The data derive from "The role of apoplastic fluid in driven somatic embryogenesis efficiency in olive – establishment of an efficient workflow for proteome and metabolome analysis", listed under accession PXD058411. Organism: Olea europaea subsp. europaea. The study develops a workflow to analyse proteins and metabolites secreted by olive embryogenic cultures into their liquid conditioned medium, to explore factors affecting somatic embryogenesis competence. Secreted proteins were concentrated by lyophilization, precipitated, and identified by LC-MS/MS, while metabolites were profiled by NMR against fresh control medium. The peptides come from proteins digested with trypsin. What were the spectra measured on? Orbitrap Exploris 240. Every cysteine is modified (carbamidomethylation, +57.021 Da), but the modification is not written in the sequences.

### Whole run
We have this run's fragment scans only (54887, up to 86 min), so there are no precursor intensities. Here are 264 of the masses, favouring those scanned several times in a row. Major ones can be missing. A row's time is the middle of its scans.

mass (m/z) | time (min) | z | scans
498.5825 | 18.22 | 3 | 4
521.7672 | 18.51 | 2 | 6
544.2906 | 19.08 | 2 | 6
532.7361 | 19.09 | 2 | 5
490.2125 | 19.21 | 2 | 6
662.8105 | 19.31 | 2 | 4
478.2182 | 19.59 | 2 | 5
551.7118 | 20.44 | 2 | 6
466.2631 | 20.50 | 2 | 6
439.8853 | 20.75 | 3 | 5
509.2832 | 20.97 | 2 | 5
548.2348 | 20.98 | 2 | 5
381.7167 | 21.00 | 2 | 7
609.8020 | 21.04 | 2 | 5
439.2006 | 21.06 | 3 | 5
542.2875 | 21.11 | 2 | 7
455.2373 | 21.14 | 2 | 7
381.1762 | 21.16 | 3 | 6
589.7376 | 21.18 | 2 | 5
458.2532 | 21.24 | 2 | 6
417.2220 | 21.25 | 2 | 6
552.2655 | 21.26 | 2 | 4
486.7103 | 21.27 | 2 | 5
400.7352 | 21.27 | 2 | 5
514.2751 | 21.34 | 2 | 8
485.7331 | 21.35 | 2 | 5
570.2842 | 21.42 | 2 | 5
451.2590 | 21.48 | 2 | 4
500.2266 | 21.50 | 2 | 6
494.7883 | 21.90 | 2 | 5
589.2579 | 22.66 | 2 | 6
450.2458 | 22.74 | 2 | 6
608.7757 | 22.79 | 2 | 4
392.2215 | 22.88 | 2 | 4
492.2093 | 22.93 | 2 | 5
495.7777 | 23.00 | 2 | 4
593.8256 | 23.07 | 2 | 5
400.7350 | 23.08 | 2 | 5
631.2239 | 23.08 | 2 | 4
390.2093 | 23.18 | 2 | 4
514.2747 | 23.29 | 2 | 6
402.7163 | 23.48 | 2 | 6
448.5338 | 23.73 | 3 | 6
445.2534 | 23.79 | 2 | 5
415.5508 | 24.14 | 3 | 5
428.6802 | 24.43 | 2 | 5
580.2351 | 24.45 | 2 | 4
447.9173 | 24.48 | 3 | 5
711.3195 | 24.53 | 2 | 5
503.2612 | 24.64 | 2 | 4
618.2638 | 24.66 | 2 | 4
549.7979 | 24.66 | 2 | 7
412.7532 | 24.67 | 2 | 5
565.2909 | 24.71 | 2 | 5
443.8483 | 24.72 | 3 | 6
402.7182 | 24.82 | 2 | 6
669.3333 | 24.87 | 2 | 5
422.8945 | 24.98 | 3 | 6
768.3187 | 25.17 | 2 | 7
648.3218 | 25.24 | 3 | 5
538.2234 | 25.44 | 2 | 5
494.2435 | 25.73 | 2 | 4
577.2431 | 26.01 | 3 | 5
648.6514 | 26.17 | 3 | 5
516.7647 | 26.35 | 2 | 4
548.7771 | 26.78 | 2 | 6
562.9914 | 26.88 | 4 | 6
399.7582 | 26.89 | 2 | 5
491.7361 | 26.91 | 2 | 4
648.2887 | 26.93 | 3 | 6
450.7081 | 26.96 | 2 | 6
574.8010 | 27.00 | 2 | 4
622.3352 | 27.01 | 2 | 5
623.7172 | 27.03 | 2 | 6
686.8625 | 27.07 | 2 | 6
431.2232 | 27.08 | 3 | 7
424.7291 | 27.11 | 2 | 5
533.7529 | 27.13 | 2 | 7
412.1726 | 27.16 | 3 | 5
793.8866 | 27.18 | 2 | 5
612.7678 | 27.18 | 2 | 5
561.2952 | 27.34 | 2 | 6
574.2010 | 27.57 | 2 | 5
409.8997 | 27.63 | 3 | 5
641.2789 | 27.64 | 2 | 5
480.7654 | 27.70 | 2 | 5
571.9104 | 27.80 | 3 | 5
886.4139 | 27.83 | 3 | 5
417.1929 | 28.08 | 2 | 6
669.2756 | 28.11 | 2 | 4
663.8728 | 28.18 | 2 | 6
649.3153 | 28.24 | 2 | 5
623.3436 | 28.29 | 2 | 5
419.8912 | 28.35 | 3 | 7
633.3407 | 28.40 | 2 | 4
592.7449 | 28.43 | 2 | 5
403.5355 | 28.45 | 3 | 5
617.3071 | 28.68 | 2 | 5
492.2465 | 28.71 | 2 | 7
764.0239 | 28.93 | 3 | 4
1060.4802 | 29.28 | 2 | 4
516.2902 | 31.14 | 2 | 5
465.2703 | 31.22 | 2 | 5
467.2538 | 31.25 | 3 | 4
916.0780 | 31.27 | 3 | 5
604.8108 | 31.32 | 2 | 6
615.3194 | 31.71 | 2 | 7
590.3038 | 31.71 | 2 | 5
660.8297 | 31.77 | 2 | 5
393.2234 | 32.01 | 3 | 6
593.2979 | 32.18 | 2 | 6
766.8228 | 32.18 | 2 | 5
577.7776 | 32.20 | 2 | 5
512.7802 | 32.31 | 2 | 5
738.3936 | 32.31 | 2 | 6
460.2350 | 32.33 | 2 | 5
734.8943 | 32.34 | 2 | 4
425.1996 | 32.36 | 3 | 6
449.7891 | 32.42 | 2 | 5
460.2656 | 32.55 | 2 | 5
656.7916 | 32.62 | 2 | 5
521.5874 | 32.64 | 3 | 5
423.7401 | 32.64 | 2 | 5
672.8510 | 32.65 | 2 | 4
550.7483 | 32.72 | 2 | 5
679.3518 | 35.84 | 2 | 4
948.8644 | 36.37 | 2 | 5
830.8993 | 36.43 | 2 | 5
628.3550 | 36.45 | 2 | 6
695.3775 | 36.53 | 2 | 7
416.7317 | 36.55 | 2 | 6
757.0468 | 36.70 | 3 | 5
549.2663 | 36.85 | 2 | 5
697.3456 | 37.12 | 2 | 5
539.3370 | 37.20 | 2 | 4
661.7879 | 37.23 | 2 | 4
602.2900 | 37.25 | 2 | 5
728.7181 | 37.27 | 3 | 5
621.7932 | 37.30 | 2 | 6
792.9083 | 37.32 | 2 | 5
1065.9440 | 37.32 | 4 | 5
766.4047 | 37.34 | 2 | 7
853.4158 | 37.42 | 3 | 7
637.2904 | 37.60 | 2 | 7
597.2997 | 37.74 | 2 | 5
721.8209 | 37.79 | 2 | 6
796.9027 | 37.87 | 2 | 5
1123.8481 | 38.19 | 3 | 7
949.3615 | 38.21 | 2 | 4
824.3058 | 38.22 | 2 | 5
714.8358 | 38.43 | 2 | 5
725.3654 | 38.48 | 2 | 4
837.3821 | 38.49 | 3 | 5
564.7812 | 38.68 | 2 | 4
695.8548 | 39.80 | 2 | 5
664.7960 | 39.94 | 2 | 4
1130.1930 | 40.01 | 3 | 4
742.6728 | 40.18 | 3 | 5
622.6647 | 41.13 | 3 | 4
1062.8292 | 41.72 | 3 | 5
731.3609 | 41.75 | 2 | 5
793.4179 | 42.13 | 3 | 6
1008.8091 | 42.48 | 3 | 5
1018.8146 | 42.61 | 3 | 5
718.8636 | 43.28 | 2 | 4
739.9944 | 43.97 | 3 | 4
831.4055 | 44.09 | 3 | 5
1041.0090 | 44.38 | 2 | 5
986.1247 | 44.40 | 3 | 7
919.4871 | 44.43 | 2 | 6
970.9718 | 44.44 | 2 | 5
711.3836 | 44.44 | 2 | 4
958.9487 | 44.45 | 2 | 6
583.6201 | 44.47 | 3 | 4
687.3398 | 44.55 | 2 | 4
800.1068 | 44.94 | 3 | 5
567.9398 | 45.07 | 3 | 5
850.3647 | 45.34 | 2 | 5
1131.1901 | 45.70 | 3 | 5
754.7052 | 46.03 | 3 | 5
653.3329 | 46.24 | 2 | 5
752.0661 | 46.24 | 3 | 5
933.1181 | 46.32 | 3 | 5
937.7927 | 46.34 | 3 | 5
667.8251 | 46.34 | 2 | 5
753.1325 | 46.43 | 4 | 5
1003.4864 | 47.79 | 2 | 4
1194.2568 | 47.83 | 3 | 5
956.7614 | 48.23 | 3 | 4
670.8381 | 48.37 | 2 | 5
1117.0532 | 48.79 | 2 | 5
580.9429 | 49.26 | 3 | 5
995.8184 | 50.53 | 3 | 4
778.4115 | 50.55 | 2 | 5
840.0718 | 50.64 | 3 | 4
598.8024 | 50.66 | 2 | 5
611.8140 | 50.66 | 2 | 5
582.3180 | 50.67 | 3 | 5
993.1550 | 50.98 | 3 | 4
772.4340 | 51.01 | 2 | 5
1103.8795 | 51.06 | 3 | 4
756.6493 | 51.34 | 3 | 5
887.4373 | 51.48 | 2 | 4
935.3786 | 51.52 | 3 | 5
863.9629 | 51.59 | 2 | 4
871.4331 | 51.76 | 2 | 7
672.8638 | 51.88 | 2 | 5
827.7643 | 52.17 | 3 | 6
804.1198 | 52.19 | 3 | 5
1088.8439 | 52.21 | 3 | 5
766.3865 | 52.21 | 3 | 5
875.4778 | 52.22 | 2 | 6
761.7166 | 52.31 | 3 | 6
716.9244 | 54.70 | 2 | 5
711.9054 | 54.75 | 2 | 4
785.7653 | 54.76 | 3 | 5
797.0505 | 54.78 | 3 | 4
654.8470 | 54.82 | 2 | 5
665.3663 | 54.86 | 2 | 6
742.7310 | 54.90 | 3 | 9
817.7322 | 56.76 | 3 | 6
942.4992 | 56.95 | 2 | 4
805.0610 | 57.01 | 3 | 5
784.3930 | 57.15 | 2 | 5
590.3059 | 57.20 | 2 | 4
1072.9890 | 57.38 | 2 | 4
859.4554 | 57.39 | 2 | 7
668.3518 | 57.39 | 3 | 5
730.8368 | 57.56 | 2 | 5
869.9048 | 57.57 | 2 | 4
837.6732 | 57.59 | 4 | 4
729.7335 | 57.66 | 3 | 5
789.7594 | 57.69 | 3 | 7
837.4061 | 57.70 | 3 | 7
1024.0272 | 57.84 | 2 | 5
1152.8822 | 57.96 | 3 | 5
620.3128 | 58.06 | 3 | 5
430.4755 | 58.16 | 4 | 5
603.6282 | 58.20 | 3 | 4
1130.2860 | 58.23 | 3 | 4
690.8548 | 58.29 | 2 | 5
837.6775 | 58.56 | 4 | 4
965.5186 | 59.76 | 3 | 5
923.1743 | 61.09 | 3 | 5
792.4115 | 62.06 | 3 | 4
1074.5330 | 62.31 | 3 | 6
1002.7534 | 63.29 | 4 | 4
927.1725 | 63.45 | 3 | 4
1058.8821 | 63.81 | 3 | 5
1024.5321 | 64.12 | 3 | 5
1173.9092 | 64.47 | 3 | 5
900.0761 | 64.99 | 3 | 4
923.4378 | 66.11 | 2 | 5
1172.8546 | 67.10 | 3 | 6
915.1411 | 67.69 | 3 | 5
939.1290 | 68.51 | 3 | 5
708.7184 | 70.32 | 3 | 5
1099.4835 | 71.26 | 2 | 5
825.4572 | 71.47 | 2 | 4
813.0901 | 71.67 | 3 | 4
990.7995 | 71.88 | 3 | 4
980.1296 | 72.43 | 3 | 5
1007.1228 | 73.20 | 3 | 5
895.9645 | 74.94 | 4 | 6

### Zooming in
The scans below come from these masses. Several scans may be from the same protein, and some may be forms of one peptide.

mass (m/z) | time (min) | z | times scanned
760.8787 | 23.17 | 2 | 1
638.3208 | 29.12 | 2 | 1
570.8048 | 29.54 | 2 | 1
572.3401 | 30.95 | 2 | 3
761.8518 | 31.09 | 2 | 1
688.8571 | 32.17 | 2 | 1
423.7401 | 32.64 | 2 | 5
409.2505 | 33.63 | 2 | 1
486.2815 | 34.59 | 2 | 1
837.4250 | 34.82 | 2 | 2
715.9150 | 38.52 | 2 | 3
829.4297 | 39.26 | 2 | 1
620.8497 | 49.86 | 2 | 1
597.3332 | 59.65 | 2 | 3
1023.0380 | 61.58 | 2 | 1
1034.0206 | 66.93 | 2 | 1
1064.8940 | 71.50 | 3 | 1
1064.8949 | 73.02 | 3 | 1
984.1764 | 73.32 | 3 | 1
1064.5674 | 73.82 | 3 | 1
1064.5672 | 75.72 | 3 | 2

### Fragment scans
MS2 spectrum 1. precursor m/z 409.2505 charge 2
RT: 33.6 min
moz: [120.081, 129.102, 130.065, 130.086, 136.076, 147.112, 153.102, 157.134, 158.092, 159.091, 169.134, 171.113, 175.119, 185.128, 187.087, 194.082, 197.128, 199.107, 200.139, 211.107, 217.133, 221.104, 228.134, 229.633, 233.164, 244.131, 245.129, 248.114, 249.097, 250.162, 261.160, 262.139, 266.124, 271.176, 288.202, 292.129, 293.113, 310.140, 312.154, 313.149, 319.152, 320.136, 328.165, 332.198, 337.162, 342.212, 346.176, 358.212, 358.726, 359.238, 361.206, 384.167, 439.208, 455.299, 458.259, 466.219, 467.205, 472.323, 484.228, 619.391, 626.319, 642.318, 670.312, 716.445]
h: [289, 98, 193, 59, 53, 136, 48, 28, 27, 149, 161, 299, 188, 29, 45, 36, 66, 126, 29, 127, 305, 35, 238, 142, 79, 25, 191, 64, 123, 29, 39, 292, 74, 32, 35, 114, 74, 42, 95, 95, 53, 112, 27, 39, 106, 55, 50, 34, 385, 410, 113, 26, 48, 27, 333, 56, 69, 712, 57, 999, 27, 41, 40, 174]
Putative IDs:
1) TPFIAIR (very strong)
Source protein: Bark storage A (OLEA9_A019859, A0A8S0S109)
What each peak is:
mz,ion
175.119,y1
288.202,y2
359.238,y3
472.323,y4
619.391,y5
716.445,y6
358.726,y6 2+
199.107,b2
346.176,b3
158.092,y1-NH3
271.176,y2-NH3
342.212,y3-NH3
455.299,y4-NH3
328.165,b3-H2O
171.113,a2
157.134,internal IA-CO
185.128,internal IA
217.133,internal PF-CO
233.164,internal FI-CO
245.129,internal PF
261.160,internal FI
332.198,internal FIA
358.212,internal PFI
120.081,imm F

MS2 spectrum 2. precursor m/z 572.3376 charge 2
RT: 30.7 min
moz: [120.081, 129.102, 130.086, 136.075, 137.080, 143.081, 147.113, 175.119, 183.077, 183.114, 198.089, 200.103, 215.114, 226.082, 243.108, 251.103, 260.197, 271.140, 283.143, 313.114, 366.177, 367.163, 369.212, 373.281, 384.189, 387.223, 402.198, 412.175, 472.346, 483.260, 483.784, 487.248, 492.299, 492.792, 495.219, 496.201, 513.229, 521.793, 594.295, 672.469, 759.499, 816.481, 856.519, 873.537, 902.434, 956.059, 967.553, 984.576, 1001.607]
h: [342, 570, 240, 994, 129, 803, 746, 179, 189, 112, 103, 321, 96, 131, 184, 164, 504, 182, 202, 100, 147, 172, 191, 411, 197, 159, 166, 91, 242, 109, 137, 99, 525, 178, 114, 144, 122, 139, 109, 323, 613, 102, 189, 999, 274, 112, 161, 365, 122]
Putative IDs:
1) AAQNSVTVLLK (very strong)
Source protein: Bark storage A (OLEA9_A019859, A0A8S0S109)
What each peak is:
mz,ion
147.113,y1
260.197,y2
373.281,y3
472.346,y4
672.469,y6
759.499,y7
873.537,y8
1001.607,y9
143.081,b2
271.140,b3
129.102,y1-H2O
130.086,y1-NH3
856.519,y8-NH3
984.576,y9-NH3
492.299,y9-H2O 2+
492.792,y9-NH3 2+
200.103,internal AQ
215.114,internal QN-CO
243.108,internal QN
387.223,internal SVTV
402.198,internal NSVT

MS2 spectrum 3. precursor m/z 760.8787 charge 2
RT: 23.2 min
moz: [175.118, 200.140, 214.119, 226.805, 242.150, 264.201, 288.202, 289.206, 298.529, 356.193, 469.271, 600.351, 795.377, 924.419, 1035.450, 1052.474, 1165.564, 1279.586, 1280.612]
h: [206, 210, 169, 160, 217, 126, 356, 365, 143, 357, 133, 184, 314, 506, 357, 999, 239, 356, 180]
Putative IDs:
1) AAVNIQENAQGSYR (strong)
Source protein: Probable LRR receptor-like serine threonine-kinase At1g67720 (OLEA9_A060670, A0A8S0PU69)
What each peak is:
mz,ion
175.118,y1
795.377,y7
924.419,y8
1052.474,y9
1165.564,y10
1279.586,y11
242.150,b3
356.193,b4
469.271,b5
1035.450,y9-NH3
214.119,internal VN

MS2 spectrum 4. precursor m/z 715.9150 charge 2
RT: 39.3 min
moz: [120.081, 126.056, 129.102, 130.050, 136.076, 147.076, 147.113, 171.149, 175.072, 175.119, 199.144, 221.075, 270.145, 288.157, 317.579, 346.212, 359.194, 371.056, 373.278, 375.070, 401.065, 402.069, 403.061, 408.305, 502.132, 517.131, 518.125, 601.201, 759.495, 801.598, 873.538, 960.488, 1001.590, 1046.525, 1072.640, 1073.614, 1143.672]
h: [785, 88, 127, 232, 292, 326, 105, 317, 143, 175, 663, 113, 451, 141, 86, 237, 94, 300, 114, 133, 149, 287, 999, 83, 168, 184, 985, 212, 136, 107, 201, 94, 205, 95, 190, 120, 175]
Relative to scan 2, the neutral mass is about 287.15 Da heavier. Shared peaks include that scan's y1, y3, y7, y8 and y9.
Putative IDs:
1) SSLAAQNSVTVLLK (very strong)
Source protein: Bark storage A (OLEA9_A019859, A0A8S0S109)
What each peak is:
mz,ion
147.113,y1
373.278,y3
759.495,y7
873.538,y8
1001.590,y9
1072.640,y10
1143.672,y11
175.072,b2
288.157,b3
359.194,b4
129.102,y1-H2O
270.145,b3-H2O
147.076,a2

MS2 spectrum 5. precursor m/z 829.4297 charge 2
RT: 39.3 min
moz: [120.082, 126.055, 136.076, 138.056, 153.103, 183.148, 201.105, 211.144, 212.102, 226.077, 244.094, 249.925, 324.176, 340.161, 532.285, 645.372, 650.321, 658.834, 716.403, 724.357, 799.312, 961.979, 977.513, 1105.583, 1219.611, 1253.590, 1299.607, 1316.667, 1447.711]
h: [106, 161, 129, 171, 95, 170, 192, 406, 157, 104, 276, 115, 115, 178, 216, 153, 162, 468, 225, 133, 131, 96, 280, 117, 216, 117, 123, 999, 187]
Putative IDs:
1) LPMPNQFNAITAQGR (very strong)
Source protein: Pectinesterase (OLEA9_A018498, A0A8S0V7Q0)
What each peak is:
mz,ion
532.285,y5
645.372,y6
716.403,y7
977.513,y9
1105.583,y10
1219.611,y11
1316.667,y12
658.834,y12 2+
1447.711,y13
724.357,y13 2+
211.144,b2
650.321,y12-NH3 2+
324.176,b3-H2O
183.148,a2
212.102,internal PN
340.161,internal PNQ
120.082,imm F

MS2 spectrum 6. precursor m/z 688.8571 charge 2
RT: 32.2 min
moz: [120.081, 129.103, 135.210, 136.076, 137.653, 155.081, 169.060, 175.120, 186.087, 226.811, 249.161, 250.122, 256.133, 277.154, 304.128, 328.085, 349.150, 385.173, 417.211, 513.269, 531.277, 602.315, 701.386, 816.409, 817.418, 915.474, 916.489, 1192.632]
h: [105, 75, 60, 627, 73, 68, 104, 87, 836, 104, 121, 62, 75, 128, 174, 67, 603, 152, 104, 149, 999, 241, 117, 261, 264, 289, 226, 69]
Putative IDs:
1) ANYLVDVAPGTEK (very strong)
Source protein: Probable LRR receptor-like serine threonine-kinase At1g67720 (OLEA9_A060670, A0A8S0PU69)
What each peak is:
mz,ion
531.277,y5
602.315,y6
701.386,y7
816.409,y8
915.474,y9
186.087,b2
349.150,b3
129.103,y1-H2O
513.269,y5-H2O
169.060,b2-NH3
155.081,internal PG
249.161,internal YL-CO
277.154,internal YL
385.173,internal PGTE
136.076,imm Y
817.418,y8 iso1

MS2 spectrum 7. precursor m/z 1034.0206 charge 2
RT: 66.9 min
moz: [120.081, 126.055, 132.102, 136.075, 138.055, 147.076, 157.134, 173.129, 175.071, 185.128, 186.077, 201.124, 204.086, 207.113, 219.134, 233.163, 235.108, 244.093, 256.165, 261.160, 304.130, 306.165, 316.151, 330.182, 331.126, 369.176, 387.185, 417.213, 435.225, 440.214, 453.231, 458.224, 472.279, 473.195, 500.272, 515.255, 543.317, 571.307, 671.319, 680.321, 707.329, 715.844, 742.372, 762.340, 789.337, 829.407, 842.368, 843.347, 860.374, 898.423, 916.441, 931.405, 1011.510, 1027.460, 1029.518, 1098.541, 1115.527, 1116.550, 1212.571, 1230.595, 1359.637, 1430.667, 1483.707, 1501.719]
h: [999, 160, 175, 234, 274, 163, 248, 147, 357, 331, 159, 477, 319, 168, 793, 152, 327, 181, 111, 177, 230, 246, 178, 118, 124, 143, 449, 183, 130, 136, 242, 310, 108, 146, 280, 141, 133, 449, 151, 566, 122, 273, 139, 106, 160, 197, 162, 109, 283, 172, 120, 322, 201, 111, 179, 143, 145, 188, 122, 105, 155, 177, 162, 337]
Putative IDs:
1) ALSDLAGGGSSLSNEAAIFSSL (very strong)
Source protein: Bark storage A (OLEA9_A019859, A0A8S0S109)
What each peak is:
mz,ion
132.102,y1
219.134,y2
306.165,y3
453.231,y4
185.128,b2
387.185,b4
500.272,b5
571.307,b6
742.372,b9
829.407,b10
916.441,b11
1029.518,b12
1116.550,b13
1230.595,b14
1359.637,b15
1430.667,b16
1501.719,b17
201.124,y2-H2O
435.225,y4-H2O
369.176,b4-H2O
898.423,b11-H2O
1011.510,b12-H2O
1098.541,b13-H2O
1212.571,b14-H2O
1483.707,b17-H2O
157.134,a2
472.279,a5
543.317,a6
147.076,internal SS-CO
175.071,internal SS
207.113,internal FS-CO
233.163,internal IF-CO
235.108,internal FS
244.093,internal NE
256.165,internal AAI
261.160,internal IF
316.151,internal LSD
331.126,internal SNE
120.081,imm F

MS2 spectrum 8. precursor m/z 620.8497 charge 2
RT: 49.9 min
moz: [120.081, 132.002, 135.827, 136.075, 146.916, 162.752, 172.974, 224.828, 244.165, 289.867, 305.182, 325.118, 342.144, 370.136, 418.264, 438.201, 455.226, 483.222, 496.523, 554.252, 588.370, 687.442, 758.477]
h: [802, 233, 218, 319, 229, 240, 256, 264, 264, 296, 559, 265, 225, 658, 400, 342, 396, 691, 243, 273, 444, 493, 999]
Putative IDs:
1) (pyro)-QSGNIAVAVLTGK (very strong)
Source protein: non-specific serine/threonine protein kinase (OLEA9_A048653, A0A8S0S9F2)
What each peak is:
mz,ion
305.182,y3
418.264,y4
588.370,y6
687.442,y7
758.477,y8
370.136,b4
483.222,b5
554.252,b6
455.226,a5

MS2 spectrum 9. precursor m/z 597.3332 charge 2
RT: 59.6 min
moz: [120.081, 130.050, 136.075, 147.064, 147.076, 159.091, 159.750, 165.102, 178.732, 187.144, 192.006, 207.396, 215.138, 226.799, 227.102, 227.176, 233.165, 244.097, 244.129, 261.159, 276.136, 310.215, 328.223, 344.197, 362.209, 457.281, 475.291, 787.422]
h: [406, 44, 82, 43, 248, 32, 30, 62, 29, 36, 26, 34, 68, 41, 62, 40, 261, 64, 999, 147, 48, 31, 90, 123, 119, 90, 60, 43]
Putative IDs:
1) FITLLFSQPQ (very strong)
Source protein: Bark storage A (OLEA9_A019859, A0A8S0S109)
What each peak is:
mz,ion
147.076,y1
244.129,y2
261.159,b2
362.209,b3
475.291,b4
130.050,y1-NH3
227.102,y2-NH3
344.197,b3-H2O
457.281,b4-H2O
233.165,a2
187.144,internal IT-CO
215.138,internal IT
227.176,internal LL
310.215,internal ITL-H2O
328.223,internal ITL
120.081,imm F

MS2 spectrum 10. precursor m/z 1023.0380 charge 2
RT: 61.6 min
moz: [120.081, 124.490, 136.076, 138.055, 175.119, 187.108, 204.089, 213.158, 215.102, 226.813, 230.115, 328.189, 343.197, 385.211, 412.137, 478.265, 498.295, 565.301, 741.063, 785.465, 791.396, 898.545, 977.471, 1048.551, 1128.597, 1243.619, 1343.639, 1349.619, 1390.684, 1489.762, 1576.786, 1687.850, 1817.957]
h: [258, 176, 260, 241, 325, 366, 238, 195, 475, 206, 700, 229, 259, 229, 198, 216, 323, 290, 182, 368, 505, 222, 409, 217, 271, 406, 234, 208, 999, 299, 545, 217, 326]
Putative IDs:
1) DVIIGVVDSGIWPESPSFK (strong)
Source protein: Subtilisin-like protease (OLEA9_A106094, A0A8S0QW94)
What each peak is:
mz,ion
478.265,y4
565.301,y5
791.396,y7
977.471,y8
1349.619,y12
215.102,b2
328.189,b3
498.295,b5
187.108,a2
120.081,imm F

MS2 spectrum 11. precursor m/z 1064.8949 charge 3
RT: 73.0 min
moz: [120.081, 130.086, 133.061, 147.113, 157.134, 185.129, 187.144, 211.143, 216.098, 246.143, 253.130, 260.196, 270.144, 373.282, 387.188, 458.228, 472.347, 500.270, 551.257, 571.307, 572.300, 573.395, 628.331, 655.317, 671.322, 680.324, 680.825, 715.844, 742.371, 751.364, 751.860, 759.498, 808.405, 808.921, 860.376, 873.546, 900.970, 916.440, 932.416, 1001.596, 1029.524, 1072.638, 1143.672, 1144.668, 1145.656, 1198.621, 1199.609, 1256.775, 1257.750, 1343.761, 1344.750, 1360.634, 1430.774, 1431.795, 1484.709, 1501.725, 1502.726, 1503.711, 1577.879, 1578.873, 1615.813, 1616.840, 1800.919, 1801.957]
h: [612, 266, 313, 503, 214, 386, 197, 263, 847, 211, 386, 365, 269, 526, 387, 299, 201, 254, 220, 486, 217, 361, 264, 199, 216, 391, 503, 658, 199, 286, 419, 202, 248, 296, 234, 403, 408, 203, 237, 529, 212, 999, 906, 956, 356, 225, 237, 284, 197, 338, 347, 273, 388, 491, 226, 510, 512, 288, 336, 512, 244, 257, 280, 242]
Putative IDs: not identified

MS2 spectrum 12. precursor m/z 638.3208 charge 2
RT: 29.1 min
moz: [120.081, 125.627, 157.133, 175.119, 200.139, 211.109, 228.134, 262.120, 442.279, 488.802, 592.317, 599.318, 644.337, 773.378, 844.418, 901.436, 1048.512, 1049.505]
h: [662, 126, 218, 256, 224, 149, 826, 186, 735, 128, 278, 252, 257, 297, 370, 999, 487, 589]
Putative IDs:
1) INFGAESDAPVR (very strong)
Source protein: Probable LRR receptor-like serine threonine-kinase At1g67720 (OLEA9_A060670, A0A8S0PU69)
What each peak is:
mz,ion
175.119,y1
442.279,y4
644.337,y6
773.378,y7
844.418,y8
901.436,y9
1048.512,y10
228.134,b2
211.109,b2-NH3
200.139,a2
262.120,internal NF
120.081,imm F

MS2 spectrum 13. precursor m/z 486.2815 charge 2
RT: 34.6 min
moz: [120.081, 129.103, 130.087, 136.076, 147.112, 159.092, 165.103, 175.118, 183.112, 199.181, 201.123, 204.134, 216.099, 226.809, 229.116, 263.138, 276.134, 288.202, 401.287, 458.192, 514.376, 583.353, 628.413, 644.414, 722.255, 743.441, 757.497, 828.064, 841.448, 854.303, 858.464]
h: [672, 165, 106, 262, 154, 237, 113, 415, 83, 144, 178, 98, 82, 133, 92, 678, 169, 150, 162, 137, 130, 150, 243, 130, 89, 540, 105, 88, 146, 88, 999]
Putative IDs:
1) IDDNLLLR (very strong)
Source protein: Berberine bridge enzyme-like 18 (OLEA9_A033523, A0A8S0UR72)
What each peak is:
mz,ion
175.118,y1
288.202,y2
401.287,y3
514.376,y4
628.413,y5
743.441,y6
858.464,y7
229.116,b2
458.192,b4
841.448,y7-NH3
201.123,a2

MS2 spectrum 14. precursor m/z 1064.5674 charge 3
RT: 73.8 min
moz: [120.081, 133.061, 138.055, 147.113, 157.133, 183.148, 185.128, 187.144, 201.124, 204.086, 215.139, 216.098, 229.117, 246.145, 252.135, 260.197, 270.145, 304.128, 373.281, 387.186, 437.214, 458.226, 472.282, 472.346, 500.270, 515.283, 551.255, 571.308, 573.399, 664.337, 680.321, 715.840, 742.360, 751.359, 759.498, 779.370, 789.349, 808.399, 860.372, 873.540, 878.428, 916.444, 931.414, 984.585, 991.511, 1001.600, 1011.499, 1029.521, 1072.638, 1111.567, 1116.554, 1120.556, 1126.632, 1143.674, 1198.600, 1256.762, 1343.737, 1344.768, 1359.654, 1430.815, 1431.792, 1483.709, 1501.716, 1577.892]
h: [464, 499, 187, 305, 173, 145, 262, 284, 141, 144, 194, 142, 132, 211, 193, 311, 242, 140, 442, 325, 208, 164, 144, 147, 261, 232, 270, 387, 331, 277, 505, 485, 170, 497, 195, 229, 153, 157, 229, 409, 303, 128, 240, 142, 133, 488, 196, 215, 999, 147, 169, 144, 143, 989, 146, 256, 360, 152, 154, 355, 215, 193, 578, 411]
Against scan 7, this peptide measures about 1124.65 Da heavier. Shared peaks include that scan's b4, b5, b6, b11, b12, b13, b15 and b17. Moved by the same mass: scan 7's y1 to 1256.762 (y12 here), y3 to 1430.815 (y14 here), y4 to 1577.892 (y15 here).
Putative IDs:
1) ALSDLAGGGSSLSNEAAIFSSLAAQNSVTVLLK (very strong)
Source protein: Bark storage A (OLEA9_A019859, A0A8S0S109)
What each peak is:
mz,ion
147.113,y1
260.197,y2
373.281,y3
187.144,y3 2+
472.346,y4
573.399,y5
759.498,y7
873.540,y8
1001.600,y9
1072.638,y10
1143.674,y11
1256.762,y12
1430.815,y14
1577.892,y15
185.128,b2
387.186,b4
500.270,b5
571.308,b6
916.444,b11
1029.521,b12
1116.554,b13
1359.654,b15
1501.716,b17
1011.499,b12-H2O
1483.709,b17-H2O
157.133,a2
201.124,internal LS
229.117,internal DL
120.081,imm F

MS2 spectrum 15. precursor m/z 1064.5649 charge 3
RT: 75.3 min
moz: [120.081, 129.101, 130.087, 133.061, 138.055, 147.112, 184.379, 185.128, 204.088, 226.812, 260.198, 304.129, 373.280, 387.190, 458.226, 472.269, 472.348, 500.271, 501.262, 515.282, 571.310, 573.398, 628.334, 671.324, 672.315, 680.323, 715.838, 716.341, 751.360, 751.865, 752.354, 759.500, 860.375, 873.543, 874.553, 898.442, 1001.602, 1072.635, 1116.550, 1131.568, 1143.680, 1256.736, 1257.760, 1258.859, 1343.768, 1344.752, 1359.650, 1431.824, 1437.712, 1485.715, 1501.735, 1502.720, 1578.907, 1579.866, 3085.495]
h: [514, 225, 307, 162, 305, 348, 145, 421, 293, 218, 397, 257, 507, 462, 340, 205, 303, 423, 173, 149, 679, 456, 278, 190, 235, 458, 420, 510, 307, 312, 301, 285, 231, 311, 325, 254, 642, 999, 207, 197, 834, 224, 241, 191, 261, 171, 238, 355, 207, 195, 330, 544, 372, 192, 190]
Same precursor as scan 14, but 2 min later. Recurring here: that scan's y4, y5, y7, y8, y9, y10, y11 and y12.
Putative IDs:
1) ALSDLAGGGSSLSNEAAIFSSLAAQNSVTVLLK (very strong)
Source protein: Bark storage A (OLEA9_A019859, A0A8S0S109)
What each peak is:
mz,ion
147.112,y1
260.198,y2
373.280,y3
472.348,y4
573.398,y5
759.500,y7
873.543,y8
1001.602,y9
1072.635,y10
1143.680,y11
1256.736,y12
1343.768,y13
185.128,b2
387.190,b4
500.271,b5
571.310,b6
628.334,b7
1116.550,b13
1359.650,b15
1501.735,b17
129.101,y1-H2O
130.087,y1-NH3
898.442,b11-H2O
120.081,imm F
874.553,y8 iso1

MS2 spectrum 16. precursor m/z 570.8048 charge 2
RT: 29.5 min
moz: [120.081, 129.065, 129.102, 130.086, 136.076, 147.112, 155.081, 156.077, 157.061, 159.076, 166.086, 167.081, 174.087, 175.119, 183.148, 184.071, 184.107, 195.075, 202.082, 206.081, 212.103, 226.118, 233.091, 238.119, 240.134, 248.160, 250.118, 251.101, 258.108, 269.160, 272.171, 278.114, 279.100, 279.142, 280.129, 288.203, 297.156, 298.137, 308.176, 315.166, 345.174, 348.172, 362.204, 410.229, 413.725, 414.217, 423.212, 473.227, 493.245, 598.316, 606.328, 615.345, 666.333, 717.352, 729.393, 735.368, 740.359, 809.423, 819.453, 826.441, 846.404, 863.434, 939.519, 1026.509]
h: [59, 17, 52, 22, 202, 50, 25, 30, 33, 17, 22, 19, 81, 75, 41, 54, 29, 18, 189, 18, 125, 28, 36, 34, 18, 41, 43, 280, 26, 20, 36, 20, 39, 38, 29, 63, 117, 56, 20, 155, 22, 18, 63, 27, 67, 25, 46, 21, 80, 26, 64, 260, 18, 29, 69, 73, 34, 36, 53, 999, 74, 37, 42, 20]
Putative IDs:
1) NSLPNPTELR (very strong)
Source protein: non-specific serine/threonine protein kinase (OLEA9_A048653, A0A8S0S9F2)
What each peak is:
mz,ion
175.119,y1
288.203,y2
615.345,y5
308.176,y5 2+
729.393,y6
826.441,y7
413.725,y7 2+
939.519,y8
202.082,b2
315.166,b3
598.316,y5-NH3
184.071,b2-H2O
297.156,b3-H2O
298.137,b3-NH3
174.087,a2
184.107,internal PN-CO
212.103,internal PN

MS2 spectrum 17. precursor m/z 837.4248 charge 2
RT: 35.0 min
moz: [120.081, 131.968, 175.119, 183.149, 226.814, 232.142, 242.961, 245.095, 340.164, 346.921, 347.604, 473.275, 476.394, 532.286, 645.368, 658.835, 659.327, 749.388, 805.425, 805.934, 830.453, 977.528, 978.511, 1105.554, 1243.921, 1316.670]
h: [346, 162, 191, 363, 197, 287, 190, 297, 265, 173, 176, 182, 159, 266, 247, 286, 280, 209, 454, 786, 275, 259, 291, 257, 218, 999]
Relative to scan 5, the neutral mass is about 15.99 Da heavier. The peaks in common include that scan's y5, y6, y9, y12 and y12 2+.
Putative IDs:
1) LPM(ox)PNQFNAITAQGR (very strong)
Source protein: Pectinesterase (OLEA9_A018498, A0A8S0V7Q0)
What each peak is:
mz,ion
175.119,y1
232.142,y2
532.286,y5
645.368,y6
830.453,y8
977.528,y9
1105.554,y10
1316.670,y12
658.835,y12 2+
340.164,b3-H2O
183.149,a2
805.425,p-CH4SO 2+
245.095,internal PM(ox)
120.081,imm F

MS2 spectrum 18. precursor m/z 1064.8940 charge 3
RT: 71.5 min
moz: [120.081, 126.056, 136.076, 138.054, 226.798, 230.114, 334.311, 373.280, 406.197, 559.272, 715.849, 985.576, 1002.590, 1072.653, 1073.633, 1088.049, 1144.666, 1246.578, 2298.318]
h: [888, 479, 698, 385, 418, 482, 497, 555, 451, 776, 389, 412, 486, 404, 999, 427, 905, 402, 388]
Putative IDs:
1) ALSDLAGGGSSLSNEAAIFSSLAAQN(deam)SVTVLLK (weak)
2) ALSDLAGGGSSLSNEAAIFSSLAAQ(deam)NSVTVLLK (very weak)
Localization is not certain.
Source protein: Bark storage A (OLEA9_A019859, A0A8S0S109), if the peptide is right
What each peak is (top candidate):
mz,ion
373.280,y3
1002.590,y9
1073.633,y10
1144.666,y11
985.576,y9-NH3
120.081,imm F

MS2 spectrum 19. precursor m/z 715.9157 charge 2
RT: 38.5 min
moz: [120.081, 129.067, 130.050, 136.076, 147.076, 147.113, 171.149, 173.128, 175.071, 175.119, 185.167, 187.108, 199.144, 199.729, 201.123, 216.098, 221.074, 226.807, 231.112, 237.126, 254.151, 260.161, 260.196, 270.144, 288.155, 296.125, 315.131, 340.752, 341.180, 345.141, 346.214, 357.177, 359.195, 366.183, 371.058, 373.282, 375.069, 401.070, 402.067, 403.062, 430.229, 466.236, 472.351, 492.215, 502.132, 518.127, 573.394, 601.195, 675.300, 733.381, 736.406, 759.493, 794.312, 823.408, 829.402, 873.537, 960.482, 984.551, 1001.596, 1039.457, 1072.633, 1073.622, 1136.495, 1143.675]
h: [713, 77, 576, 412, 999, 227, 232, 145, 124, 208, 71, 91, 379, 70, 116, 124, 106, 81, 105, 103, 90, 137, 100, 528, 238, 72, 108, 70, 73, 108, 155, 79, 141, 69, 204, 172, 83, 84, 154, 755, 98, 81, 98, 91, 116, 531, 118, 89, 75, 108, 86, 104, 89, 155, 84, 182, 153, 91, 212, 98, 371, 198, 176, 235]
The same precursor as scan 4. Recurring here: that scan's b4, y1, y3, y7, y8, y9, y10 and y11.
Putative IDs:
1) SSLAAQNSVTVLLK (very strong)
Source protein: Bark storage A (OLEA9_A019859, A0A8S0S109)
What each peak is:
mz,ion
147.113,y1
260.196,y2
373.282,y3
472.351,y4
573.394,y5
759.493,y7
873.537,y8
1001.596,y9
1072.633,y10
1143.675,y11
175.071,b2
288.155,b3
359.195,b4
430.229,b5
270.144,b3-H2O
341.180,b4-H2O
147.076,a2
260.161,a3

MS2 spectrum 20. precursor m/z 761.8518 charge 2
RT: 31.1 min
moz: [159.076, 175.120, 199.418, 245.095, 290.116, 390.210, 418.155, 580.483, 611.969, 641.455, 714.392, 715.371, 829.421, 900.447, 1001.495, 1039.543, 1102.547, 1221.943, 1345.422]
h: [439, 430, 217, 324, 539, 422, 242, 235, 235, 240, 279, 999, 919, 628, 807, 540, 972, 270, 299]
Putative IDs:
1) SAMMTTANPLDNTR (very strong)
Source protein: Subtilisin-like protease (OLEA9_A106094, A0A8S0QW94)
What each peak is:
mz,ion
175.120,y1
390.210,y3
715.371,y6
829.421,y7
900.447,y8
1001.495,y9
1102.547,y10
159.076,b2
290.116,b3

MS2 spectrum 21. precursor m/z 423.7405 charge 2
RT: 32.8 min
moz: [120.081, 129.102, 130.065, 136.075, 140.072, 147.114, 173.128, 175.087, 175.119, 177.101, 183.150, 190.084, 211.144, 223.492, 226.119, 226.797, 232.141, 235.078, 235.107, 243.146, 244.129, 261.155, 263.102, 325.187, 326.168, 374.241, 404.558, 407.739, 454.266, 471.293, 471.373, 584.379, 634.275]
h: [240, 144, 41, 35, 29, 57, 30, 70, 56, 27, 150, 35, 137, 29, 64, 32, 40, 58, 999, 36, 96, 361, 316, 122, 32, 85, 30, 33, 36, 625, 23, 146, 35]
Putative IDs:
1) DFIPLNK (strong)
Source protein: Lamin (OLEA9_A020015, A0A8S0S6T9)
What each peak is:
mz,ion
147.114,y1
261.155,y2
374.241,y3
471.293,y4
584.379,y5
263.102,b2
129.102,y1-H2O
243.146,y2-H2O
244.129,y2-NH3
454.266,y4-NH3
235.107,a2
183.150,internal IP-CO
211.144,internal IP
325.187,internal PLN
120.081,imm F

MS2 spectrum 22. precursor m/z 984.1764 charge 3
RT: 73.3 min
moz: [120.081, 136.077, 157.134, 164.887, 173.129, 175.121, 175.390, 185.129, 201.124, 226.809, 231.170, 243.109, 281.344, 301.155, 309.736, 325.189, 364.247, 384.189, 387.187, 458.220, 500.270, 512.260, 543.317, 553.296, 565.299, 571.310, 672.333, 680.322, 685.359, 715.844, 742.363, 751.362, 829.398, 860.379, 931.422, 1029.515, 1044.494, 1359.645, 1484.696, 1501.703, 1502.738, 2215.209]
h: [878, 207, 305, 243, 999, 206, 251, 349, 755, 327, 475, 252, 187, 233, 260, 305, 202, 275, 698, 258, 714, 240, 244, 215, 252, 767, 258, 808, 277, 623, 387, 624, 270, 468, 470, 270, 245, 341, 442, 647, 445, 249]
Relative to scan 15, the neutral mass is about 241.17 Da lighter. The peaks in common include scan 15's b2, b4, b5, b6, b15 and b17.
Putative IDs:
1) ALSDLAGGGSSLSNEAAIFSSLAAQNSVTVL (strong)
Source protein: Bark storage A (OLEA9_A019859, A0A8S0S109)
What each peak is:
mz,ion
231.170,y2
185.129,b2
387.187,b4
500.270,b5
571.310,b6
685.359,b8
742.363,b9
829.398,b10
1029.515,b12
1359.645,b15
1501.703,b17
553.296,b6-H2O
1484.696,b17-NH3
157.134,a2
543.317,a6
173.129,internal LS-CO
201.124,internal LS
243.109,internal QN
120.081,imm F

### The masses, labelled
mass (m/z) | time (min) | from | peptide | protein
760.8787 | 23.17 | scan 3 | AAVNIQENAQGSYR | Probable LRR receptor-like serine threonine-kinase At1g67720 (A0A8S0PU69)
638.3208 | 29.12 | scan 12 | INFGAESDAPVR | Probable LRR receptor-like serine threonine-kinase At1g67720 (A0A8S0PU69)
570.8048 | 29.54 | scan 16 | NSLPNPTELR | non-specific serine/threonine protein kinase (A0A8S0S9F2)
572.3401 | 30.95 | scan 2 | AAQNSVTVLLK | Bark storage A (A0A8S0S109)
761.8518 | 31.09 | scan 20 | SAMMTTANPLDNTR | Subtilisin-like protease (A0A8S0QW94)
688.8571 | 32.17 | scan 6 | ANYLVDVAPGTEK | Probable LRR receptor-like serine threonine-kinase At1g67720 (A0A8S0PU69)
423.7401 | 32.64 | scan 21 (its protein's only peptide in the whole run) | DFIPLNK | Lamin (A0A8S0S6T9) (rests on one peptide)
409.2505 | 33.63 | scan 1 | TPFIAIR | Bark storage A (A0A8S0S109)
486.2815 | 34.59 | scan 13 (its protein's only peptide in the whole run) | IDDNLLLR | Berberine bridge enzyme-like 18 (A0A8S0UR72) (rests on one peptide)
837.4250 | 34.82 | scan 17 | LPM(ox)PNQFNAITAQGR | Pectinesterase (A0A8S0V7Q0)
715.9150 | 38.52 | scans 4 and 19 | SSLAAQNSVTVLLK | Bark storage A (A0A8S0S109)
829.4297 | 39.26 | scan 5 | LPMPNQFNAITAQGR | Pectinesterase (A0A8S0V7Q0)
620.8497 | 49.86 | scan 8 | (pyro)-QSGNIAVAVLTGK | non-specific serine/threonine protein kinase (A0A8S0S9F2)
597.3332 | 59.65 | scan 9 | FITLLFSQPQ | Bark storage A (A0A8S0S109)
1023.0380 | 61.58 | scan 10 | DVIIGVVDSGIWPESPSFK | Subtilisin-like protease (A0A8S0QW94)
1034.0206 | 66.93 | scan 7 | ALSDLAGGGSSLSNEAAIFSSL | Bark storage A (A0A8S0S109)
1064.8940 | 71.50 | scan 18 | ALSDLAGGGSSLSNEAAIFSSLAAQN(deam)SVTVLLK (only a guess) | Bark storage A (A0A8S0S109), if the peptide is right
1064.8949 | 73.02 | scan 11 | unassigned | -
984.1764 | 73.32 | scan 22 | ALSDLAGGGSSLSNEAAIFSSLAAQNSVTVL | Bark storage A (A0A8S0S109)
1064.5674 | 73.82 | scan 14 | ALSDLAGGGSSLSNEAAIFSSLAAQNSVTVLLK | Bark storage A (A0A8S0S109)
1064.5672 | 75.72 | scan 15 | ALSDLAGGGSSLSNEAAIFSSLAAQNSVTVLLK | Bark storage A (A0A8S0S109)

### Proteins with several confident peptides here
- Scans 1, 2, 4, 7, 9, 14, 15, 19 and 22: 7 peptides of Bark storage A (OLEA9_A019859, A0A8S0S109). These scans cover residues 303-352 of its 354 residues. Scan 18 may belong here too.
- Scans 3, 6 and 12: 3 peptides of Probable LRR receptor-like serine threonine-kinase At1g67720 (OLEA9_A060670, A0A8S0PU69). These scans cover residues 194-205, 223-235 and 312-325 of its 1259 residues.
- Scans 8 and 16: 2 peptides of non-specific serine/threonine protein kinase (OLEA9_A048653, A0A8S0S9F2). These scans cover residues 54-63 and 598-610 of its 1192 residues.
- Scans 10 and 20: 2 peptides of Subtilisin-like protease (OLEA9_A106094, A0A8S0QW94). These scans cover residues 135-153 and 566-579 of its 761 residues.